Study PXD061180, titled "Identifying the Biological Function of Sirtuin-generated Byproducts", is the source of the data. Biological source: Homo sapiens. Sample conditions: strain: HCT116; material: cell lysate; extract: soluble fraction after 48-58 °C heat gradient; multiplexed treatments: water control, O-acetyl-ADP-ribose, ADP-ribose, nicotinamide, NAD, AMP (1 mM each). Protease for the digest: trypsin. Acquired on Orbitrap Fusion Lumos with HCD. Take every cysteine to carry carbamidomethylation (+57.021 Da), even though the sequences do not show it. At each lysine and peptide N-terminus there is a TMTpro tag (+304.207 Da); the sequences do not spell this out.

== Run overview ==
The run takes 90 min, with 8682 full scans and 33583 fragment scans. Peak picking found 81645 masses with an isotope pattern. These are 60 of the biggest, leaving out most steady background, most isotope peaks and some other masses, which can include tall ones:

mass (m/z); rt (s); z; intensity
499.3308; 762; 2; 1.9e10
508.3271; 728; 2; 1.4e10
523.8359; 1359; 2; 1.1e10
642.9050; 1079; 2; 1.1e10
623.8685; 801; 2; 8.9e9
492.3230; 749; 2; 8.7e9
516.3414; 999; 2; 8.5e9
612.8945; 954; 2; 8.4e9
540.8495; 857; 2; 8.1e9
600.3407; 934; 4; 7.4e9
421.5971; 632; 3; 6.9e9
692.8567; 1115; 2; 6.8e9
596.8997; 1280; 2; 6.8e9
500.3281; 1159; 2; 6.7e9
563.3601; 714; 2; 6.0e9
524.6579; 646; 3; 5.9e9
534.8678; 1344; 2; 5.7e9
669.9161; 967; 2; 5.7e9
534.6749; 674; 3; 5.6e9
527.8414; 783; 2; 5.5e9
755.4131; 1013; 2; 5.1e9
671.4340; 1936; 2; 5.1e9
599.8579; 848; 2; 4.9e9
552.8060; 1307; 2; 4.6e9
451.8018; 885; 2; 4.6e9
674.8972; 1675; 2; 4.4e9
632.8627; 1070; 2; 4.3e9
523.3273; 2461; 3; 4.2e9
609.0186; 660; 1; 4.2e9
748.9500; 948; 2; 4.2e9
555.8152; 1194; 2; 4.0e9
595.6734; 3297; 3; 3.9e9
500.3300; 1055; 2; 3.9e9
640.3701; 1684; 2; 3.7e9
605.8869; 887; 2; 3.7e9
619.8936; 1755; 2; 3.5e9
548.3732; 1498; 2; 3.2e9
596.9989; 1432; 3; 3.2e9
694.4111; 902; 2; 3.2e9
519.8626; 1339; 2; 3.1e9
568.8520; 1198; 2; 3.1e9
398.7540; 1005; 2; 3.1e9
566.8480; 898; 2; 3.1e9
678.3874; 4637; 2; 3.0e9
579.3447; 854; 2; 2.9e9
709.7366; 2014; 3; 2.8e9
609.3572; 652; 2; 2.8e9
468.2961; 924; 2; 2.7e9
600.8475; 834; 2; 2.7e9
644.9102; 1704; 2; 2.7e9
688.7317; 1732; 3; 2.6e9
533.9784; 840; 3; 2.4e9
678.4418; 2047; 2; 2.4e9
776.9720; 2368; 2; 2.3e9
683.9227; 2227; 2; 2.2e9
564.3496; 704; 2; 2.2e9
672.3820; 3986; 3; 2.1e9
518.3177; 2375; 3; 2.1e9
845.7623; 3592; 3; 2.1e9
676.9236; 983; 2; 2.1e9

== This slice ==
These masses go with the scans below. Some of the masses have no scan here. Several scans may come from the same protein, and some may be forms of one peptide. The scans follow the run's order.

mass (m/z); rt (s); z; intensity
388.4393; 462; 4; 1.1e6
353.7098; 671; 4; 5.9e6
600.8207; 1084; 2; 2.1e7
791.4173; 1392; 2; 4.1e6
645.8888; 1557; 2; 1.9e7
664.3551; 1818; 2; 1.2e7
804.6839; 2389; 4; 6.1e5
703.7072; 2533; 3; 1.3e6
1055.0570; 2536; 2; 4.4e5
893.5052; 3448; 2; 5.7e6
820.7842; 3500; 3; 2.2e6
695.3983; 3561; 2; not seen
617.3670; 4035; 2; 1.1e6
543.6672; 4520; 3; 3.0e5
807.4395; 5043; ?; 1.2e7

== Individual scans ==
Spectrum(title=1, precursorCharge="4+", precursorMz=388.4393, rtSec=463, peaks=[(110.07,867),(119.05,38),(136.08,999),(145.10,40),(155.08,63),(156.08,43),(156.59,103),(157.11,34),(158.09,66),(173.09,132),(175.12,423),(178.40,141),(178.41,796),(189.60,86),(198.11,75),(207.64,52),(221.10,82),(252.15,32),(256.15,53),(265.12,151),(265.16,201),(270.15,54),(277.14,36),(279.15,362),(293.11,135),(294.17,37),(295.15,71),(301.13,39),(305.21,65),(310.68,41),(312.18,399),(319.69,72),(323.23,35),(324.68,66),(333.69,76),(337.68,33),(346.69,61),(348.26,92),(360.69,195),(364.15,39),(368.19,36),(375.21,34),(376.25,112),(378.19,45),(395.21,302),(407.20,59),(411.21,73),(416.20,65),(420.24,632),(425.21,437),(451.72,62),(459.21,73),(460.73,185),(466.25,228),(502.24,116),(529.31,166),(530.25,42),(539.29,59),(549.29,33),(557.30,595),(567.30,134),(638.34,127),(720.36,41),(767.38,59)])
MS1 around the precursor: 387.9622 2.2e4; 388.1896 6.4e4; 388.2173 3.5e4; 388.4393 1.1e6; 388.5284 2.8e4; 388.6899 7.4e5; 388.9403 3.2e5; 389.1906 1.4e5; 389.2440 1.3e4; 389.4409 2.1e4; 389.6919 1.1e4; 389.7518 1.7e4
Peptide candidates:
1. DHYEATAM(+15.99)HR | 99%
From: 26S proteasome non-ATPase regulatory subunit 10 (PSMD10, O75832)
Fragment matches:
- immonium H, 110.07
- immonium Y, 136.08
- int AT-CO, 145.10
- int AT-H2O, 155.08
- y2^2, 156.59
- y1-H2O, 157.11
- y1-NH3, 158.09
- int AT, 173.09
- y1, 175.12
- int YE-CO, 265.12
- b2-H2O^2, 270.15
- b2^2, 279.15
- int YE, 293.11
- y2-H2O, 294.17
- y2-NH3, 295.15
- int HY, 301.13
- tag ion, 305.21
- y2, 312.18
- b3^2, 360.69
- int YEA, 364.15
- y3-CH4SO, 395.21
- b4-H2O^2, 416.20
- b1, 420.24
- b4^2, 425.21
- b5-H2O^2, 451.72
- y3, 459.21
- b5^2, 460.73
- y4-CH4SO, 466.25
- b6-H2O^2, 502.24
- a2, 529.31
- y4, 530.25
- b2-H2O, 539.29
- b2, 557.30
- y5-CH4SO, 567.30
- y6-CH4SO, 638.34
- b3, 720.36
- y7-CH4SO, 767.38

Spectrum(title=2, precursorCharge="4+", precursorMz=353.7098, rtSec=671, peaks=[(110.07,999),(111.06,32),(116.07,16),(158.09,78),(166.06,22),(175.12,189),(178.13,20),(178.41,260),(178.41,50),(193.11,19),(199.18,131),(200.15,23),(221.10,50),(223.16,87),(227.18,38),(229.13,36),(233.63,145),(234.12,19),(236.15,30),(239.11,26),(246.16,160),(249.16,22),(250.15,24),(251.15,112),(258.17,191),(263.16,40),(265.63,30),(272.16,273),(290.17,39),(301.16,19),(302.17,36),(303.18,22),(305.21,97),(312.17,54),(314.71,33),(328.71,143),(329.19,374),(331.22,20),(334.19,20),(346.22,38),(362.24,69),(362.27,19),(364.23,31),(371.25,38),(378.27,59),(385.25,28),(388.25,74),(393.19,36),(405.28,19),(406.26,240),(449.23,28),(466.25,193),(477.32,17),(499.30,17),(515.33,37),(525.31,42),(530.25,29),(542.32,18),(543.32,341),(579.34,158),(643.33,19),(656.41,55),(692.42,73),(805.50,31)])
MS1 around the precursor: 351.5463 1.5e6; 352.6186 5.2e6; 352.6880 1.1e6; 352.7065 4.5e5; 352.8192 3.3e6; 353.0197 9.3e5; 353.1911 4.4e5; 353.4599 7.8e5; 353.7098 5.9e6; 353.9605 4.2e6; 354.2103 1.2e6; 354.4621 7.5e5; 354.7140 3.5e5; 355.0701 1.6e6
Peptide candidates:
1. THLILHM(+15.99)AR | 99%
From: Cytoplasmic tRNA 2-thiolation protein 2 (CTU2, Q2VPK5)
Fragment matches:
- immonium H, 110.07
- y1-NH3, 158.09
- y1, 175.12
- int LI-CO, 199.18
- int HL-CO, 223.16
- int LI, 227.18
- y2-NH3, 229.13
- y4-CH4SO^2, 233.63
- y2, 246.16
- int HL, 251.15
- b2-H2O^2, 263.16
- y4^2, 265.63
- b2^2, 272.16
- tag ion, 305.21
- b3^2, 328.71
- y3-CH4SO, 329.19
- int HLI, 364.23
- a1, 378.27
- b4^2, 385.25
- y3, 393.19
- b1, 406.26
- y4-CH4SO, 466.25
- int HLIL, 477.32
- a2, 515.33
- b2-H2O, 525.31
- y4, 530.25
- b2, 543.32
- y5-CH4SO, 579.34
- y5, 643.33
- b3, 656.41
- y6-CH4SO, 692.42
- y7-CH4SO, 805.50

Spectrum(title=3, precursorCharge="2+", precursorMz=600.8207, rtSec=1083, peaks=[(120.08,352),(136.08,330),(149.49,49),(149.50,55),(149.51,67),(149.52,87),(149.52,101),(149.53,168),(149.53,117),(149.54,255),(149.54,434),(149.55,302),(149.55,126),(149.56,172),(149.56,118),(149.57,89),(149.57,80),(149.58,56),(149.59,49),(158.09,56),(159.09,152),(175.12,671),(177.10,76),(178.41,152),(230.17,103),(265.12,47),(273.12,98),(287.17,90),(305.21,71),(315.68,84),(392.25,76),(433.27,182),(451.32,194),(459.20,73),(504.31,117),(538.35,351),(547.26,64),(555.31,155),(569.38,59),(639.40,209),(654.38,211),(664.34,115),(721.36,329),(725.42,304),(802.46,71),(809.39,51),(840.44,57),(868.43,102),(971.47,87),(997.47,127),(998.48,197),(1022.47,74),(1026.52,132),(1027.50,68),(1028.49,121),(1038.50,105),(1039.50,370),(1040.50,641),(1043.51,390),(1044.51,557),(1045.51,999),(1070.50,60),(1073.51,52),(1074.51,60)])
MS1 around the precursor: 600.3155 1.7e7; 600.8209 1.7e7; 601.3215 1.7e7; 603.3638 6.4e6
Peptide candidates:
1. SYVAWDR | 98%
From: DNA-dependent protein kinase catalytic subunit (PRKDC, P78527)
Fragment matches:
- immonium Y, 136.08
- y1-NH3, 158.09
- immonium W, 159.09
- y1, 175.12
- y2-NH3, 273.12
- tag ion, 305.21
- b1, 392.25
- y3-NH3, 459.20
- y4, 547.26
- b2, 555.31
- b3, 654.38
- b4, 725.42
- y6, 809.39
- b6, 1026.52

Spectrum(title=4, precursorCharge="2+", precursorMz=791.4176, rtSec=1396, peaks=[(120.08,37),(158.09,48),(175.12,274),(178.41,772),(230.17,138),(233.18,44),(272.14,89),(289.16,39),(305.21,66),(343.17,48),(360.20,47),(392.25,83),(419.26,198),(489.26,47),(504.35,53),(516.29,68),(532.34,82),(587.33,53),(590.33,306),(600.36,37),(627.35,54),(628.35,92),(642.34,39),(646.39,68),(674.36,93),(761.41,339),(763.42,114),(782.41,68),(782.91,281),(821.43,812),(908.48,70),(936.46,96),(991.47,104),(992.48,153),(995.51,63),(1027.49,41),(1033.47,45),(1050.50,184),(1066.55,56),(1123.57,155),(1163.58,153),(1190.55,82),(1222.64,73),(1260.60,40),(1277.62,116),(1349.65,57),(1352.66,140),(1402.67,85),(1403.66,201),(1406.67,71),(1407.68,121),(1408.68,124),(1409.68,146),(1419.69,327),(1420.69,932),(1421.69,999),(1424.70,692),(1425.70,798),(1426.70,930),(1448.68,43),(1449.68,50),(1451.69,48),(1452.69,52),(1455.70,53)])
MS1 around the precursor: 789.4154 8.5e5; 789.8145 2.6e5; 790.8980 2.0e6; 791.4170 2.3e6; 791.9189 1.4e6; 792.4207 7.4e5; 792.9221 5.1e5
Peptide candidates:
1. NINDFSAGVANR | 99%
From: Glutamine synthetase (GLUL, P15104)
Fragment matches:
- immonium F, 120.08
- y1-NH3, 158.09
- y1, 175.12
- y2-NH3, 272.14
- y2, 289.16
- tag ion, 305.21
- y3-NH3, 343.17
- y3, 360.20
- b1, 419.26
- a2, 504.35
- y5, 516.29
- b2, 532.34
- y6, 587.33
- b3, 646.39
- y7, 674.36
- b4, 761.41
- prec-H2O^2, 782.41
- prec-NH3^2, 782.91
- y8, 821.43
- b5, 908.48
- y9, 936.46
- b6, 995.51
- y10-NH3, 1033.47
- y10, 1050.50
- b7, 1066.55
- b8, 1123.57
- y11, 1163.58
- b9, 1222.64

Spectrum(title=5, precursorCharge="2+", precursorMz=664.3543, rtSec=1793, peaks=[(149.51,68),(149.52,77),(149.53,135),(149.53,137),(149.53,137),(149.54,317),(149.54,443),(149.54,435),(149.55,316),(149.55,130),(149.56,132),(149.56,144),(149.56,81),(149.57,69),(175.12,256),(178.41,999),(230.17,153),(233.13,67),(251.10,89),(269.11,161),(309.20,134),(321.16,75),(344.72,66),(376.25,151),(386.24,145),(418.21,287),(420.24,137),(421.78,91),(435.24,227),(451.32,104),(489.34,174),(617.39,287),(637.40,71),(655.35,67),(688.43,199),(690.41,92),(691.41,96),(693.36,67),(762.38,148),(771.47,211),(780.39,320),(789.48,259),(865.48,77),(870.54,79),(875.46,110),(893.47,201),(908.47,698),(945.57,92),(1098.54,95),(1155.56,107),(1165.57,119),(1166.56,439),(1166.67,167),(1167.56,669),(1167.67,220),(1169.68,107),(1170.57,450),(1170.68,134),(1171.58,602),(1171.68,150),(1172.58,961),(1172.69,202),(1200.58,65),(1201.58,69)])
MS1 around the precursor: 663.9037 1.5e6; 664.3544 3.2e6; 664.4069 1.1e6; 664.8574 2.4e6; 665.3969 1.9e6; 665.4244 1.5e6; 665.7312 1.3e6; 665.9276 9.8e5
Peptide candidates:
1. DCLSIPYR | 98%
From: DNA-dependent protein kinase catalytic subunit (PRKDC, P78527)
Fragment matches:
- y1, 175.12
- y2-NH3, 321.16
- y3-NH3, 418.21
- b1, 420.24
- y3, 435.24
- prec-H2O^2, 655.35
- b3, 693.36
- b4-H2O, 762.38
- b4, 780.39
- a5, 865.48
- b5-H2O, 875.46
- b5, 893.47
- y7, 908.47

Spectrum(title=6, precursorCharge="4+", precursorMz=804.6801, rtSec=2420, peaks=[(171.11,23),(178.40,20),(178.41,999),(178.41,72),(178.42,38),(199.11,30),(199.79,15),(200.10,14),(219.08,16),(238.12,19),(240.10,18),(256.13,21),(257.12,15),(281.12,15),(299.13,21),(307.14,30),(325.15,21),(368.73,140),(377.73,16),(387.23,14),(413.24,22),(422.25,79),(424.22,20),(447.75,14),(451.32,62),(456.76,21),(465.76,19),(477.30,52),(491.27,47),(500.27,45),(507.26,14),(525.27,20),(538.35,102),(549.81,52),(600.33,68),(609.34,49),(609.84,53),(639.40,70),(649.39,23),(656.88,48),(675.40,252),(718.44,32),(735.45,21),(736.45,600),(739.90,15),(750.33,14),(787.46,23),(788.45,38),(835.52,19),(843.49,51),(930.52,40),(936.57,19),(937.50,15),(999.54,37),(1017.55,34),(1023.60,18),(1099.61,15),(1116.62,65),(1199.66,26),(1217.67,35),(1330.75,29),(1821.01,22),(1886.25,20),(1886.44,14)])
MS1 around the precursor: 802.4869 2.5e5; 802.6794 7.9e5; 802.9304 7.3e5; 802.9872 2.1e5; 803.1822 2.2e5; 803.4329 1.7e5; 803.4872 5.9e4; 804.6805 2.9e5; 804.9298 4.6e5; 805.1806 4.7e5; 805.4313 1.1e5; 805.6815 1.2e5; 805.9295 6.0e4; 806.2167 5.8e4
Peptide candidates:
1. TAPTPASSVTIM(+15.99)ATDTAQQSTVPTSK | 99%
From: Podocalyxin (PODXL, O00592)
Fragment matches:
- int PT-CO, 171.11
- int PT, 199.11
- int AQ, 200.10
- int M(+15.99)A, 219.08
- int PAS-H2O, 238.12
- int PAS, 256.13
- int QQ, 257.12
- y4^2, 368.73
- y1, 451.32
- b2, 477.30
- y2, 538.35
- y3, 639.40
- b4, 675.40
- y4-H2O, 718.44
- y4, 736.45
- y5, 835.52
- b6, 843.49
- b7, 930.52
- y6, 936.57
- b8-H2O, 999.54
- b8, 1017.55
- y7, 1023.60
- b9, 1116.62
- b10-H2O, 1199.66
- b10, 1217.67
- b11, 1330.75

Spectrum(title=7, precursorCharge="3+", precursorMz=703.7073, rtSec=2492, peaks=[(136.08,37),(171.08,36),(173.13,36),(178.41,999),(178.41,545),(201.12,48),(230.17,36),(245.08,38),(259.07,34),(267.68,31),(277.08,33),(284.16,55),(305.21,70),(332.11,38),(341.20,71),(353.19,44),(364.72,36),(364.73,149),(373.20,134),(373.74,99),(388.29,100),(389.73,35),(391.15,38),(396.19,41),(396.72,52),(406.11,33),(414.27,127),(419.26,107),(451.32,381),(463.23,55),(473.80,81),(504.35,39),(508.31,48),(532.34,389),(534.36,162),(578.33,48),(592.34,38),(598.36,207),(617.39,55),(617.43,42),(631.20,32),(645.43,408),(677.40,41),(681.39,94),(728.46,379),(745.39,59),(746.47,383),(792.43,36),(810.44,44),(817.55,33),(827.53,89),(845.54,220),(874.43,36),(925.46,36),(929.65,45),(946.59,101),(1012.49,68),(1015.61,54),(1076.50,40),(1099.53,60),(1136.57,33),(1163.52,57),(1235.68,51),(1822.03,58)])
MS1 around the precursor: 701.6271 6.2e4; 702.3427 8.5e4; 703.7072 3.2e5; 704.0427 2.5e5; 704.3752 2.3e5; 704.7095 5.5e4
Peptide candidates:
1. NLLTVTSSDEM(+15.99)M(+15.99)K | 99%
From: DNA-dependent protein kinase catalytic subunit (PRKDC, P78527)
Fragment matches:
- int TV-CO, 173.13
- int TV, 201.12
- int DE, 245.08
- int EM(+15.99)-H2O, 259.07
- int EM(+15.99), 277.08
- tag ion, 305.21
- int SDE, 332.11
- y3-CH4SO^2, 341.20
- y3^2, 373.20
- int TSSD, 391.15
- b1, 419.26
- y1, 451.32
- a2, 504.35
- b2, 532.34
- y2-CH4SO, 534.36
- y2, 598.36
- a3, 617.43
- b3, 645.43
- y3-CH4SO, 681.39
- b4-H2O, 728.46
- y3, 745.39
- b4, 746.47
- y4-CH4SO, 810.44
- a5, 817.55
- b5-H2O, 827.53
- b5, 845.54
- y4, 874.43
- y5-CH4SO, 925.46
- b6, 946.59
- y6-CH4SO, 1012.49
- b7-H2O, 1015.61
- y6, 1076.50
- y7-CH4SO, 1099.53
- y7, 1163.52
- b9, 1235.68

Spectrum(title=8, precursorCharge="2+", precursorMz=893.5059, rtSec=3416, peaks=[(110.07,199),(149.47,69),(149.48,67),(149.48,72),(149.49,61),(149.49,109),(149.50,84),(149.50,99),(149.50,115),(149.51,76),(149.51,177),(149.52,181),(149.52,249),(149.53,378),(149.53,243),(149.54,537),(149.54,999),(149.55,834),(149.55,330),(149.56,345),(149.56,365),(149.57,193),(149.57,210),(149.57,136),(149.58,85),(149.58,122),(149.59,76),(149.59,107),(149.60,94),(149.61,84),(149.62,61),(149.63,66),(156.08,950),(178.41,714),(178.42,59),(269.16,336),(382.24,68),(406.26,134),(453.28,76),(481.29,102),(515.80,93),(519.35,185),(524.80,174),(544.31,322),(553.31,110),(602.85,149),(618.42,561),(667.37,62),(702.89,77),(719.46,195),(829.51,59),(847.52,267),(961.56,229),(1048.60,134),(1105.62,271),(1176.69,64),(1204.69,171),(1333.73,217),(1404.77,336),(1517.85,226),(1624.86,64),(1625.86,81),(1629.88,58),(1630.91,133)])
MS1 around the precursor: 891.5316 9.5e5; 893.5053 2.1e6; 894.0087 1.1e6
Peptide candidates:
1. TLVTQNSGVEALIH | 99%
From: Junction plakoglobin (JUP, P14923)
Fragment matches:
- immonium H, 110.07
- y1, 156.08
- y2, 269.16
- y3, 382.24
- b1, 406.26
- y4, 453.28
- b2, 519.35
- b3, 618.42
- b4, 719.46
- b5-H2O, 829.51
- b5, 847.52
- b6, 961.56
- b7, 1048.60
- b8, 1105.62
- a9, 1176.69
- b9, 1204.69
- b10, 1333.73
- b11, 1404.77
- b12, 1517.85

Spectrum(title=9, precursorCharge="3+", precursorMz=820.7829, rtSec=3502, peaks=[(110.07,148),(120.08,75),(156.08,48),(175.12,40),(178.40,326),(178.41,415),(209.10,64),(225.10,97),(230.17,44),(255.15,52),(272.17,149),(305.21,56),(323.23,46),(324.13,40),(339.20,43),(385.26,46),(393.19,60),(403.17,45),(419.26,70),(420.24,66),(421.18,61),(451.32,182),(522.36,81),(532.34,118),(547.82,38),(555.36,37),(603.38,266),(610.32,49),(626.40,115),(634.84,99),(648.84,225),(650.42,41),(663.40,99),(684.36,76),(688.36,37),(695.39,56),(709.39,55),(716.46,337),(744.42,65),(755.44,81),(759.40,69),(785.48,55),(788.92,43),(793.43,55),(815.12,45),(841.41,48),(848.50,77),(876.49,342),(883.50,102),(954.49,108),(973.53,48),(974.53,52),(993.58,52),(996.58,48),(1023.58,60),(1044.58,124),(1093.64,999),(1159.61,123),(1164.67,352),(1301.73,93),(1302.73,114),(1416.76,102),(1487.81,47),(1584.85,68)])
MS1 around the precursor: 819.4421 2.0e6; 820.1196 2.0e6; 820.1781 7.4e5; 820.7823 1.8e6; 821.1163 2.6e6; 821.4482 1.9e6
Peptide candidates:
1. NLALCPAN(+0.98)HAPLQEAAVIPR | 99%
From: Junction plakoglobin (JUP, P14923)
Fragment matches:
- immonium H, 110.07
- y1, 175.12
- int HA, 209.10
- y2-NH3, 255.15
- y2, 272.17
- tag ion, 305.21
- int AN(+0.98)H, 324.13
- int PLQ, 339.20
- y3, 385.26
- b1, 419.26
- int PAN(+0.98)H, 421.18
- b2, 532.34
- y5, 555.36
- b3, 603.38
- int PLQEAA, 610.32
- y6, 626.40
- b9^2, 648.84
- b10^2, 684.36
- b4, 716.46
- y7, 755.44
- prec-NH3^3, 815.12
- a5, 848.50
- b5, 876.49
- y8, 883.50
- y9, 996.58
- b7, 1044.58
- y10, 1093.64
- b8, 1159.61
- y11, 1164.67
- y12, 1301.73
- y12 iso1, 1302.73
- y13, 1416.76
- y14, 1487.81
- y15, 1584.85

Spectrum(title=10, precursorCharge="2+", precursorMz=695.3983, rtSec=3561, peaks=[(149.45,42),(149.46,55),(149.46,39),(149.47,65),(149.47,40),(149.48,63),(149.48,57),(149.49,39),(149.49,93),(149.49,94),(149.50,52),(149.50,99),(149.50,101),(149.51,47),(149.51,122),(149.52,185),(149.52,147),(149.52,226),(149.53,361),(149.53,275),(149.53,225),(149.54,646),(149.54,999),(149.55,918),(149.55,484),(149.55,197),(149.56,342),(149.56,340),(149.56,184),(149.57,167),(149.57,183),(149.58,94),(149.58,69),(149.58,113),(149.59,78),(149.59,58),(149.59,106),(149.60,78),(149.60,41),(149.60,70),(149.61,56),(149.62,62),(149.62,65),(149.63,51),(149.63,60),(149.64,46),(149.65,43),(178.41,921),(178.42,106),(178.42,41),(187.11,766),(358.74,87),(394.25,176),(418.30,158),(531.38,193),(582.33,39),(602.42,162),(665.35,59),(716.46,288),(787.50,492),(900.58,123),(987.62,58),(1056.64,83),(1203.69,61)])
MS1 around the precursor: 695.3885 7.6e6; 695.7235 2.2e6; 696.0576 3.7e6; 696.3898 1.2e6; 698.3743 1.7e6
Peptide candidates:
1. IIANALSSEPA | 99%
From: DNA-dependent protein kinase catalytic subunit (PRKDC, P78527)
Fragment matches:
- y2, 187.11
- b1, 418.30
- b2, 531.38
- b3, 602.42
- b4, 716.46
- b5, 787.50
- b6, 900.58
- b7, 987.62
- b8-H2O, 1056.64
- b9, 1203.69

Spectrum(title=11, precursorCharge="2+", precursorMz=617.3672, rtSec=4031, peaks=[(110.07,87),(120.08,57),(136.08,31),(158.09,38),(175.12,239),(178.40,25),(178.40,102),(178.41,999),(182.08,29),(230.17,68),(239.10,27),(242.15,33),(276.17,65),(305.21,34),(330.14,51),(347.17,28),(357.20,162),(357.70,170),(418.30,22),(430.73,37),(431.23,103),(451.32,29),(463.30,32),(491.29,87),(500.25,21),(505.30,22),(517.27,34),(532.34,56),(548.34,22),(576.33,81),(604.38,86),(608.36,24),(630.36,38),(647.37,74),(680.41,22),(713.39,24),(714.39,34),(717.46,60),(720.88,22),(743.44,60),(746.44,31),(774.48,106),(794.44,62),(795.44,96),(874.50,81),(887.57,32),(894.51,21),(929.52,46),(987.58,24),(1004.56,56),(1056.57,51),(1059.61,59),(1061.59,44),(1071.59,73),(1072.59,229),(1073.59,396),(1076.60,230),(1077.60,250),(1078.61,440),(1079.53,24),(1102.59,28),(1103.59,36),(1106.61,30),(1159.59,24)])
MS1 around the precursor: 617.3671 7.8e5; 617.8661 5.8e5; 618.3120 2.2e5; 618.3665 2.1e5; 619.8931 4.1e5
Peptide candidates:
1. WILGIGDR | 99%
From: DNA-dependent protein kinase catalytic subunit (PRKDC, P78527)
Fragment matches:
- y1-NH3, 158.09
- y1, 175.12
- tag ion, 305.21
- y3-NH3, 330.14
- y3, 347.17
- a1, 463.30
- b1, 491.29
- y5-NH3, 500.25
- y5, 517.27
- b2, 604.38
- prec-H2O^2, 608.36
- y6, 630.36
- b3, 717.46
- y7, 743.44
- b4, 774.48
- b5, 887.57
- b7, 1059.61

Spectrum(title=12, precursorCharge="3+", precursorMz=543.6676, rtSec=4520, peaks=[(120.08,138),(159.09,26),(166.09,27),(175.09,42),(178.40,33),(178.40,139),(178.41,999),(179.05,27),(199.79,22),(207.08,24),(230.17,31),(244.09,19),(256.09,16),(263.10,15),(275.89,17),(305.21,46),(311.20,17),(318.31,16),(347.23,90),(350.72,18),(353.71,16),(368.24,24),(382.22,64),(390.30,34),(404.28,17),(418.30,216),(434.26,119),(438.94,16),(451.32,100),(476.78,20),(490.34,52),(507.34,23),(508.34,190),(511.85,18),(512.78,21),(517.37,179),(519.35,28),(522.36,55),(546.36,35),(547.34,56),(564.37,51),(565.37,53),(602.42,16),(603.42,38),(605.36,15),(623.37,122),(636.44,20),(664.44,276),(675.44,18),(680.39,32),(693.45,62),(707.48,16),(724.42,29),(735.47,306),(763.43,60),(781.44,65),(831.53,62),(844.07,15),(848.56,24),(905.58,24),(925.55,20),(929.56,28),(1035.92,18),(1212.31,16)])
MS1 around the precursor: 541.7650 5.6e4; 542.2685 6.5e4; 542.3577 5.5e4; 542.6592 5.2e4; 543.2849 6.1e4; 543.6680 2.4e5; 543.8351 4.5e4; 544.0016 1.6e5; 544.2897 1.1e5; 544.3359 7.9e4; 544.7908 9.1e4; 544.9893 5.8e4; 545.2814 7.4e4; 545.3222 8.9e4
Peptide candidates:
1. LVFALGTDGK | 99%
From: Laminin subunit alpha-3 (LAMA3, Q16787)
Fragment matches:
- immonium F, 120.08
- tag ion, 305.21
- y4-H2O^2, 353.71
- y5-H2O^2, 382.22
- a1, 390.30
- b1, 418.30
- y1, 451.32
- y2, 508.34
- b2, 517.37
- y3-H2O, 605.36
- y3, 623.37
- a3, 636.44
- b3, 664.44
- a4, 707.48
- y4, 724.42
- b4, 735.47
- y5-H2O, 763.43
- y5, 781.44
- b5, 848.56
- b6, 905.58

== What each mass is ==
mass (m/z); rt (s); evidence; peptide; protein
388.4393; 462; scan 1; DHYEATAM(+15.99)HR; PSMD10
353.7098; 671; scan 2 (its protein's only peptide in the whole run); THLILHM(+15.99)AR; CTU2 (rests on one peptide)
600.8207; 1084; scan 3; SYVAWDR; PRKDC
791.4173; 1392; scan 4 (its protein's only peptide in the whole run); NINDFSAGVANR; GLUL (rests on one peptide)
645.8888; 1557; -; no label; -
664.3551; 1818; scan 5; DCLSIPYR; PRKDC
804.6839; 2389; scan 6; TAPTPASSVTIM(+15.99)ATDTAQQSTVPTSK; PODXL
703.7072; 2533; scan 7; NLLTVTSSDEM(+15.99)M(+15.99)K; PRKDC
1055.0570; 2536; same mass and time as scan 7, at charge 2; NLLTVTSSDEM(+15.99)M(+15.99)K; PRKDC
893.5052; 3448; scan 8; TLVTQNSGVEALIH; JUP
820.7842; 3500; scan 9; NLALCPAN(+0.98)HAPLQEAAVIPR; JUP
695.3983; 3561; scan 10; IIANALSSEPA; PRKDC
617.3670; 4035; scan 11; WILGIGDR; PRKDC
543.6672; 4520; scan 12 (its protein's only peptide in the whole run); LVFALGTDGK; LAMA3 (rests on one peptide)
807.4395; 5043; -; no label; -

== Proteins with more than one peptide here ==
- Scans 3, 5, 7, 10 and 11: 5 peptides of DNA-dependent protein kinase catalytic subunit (PRKDC, P78527). These scans cover residues 869-888, 2247-2254, 3336-3346 and 3916-3923 of its 4128 residues.
- Scans 8 and 9: 2 peptides of Junction plakoglobin (JUP, P14923). These scans cover residues 427-440 and 507-526 of its 745 residues.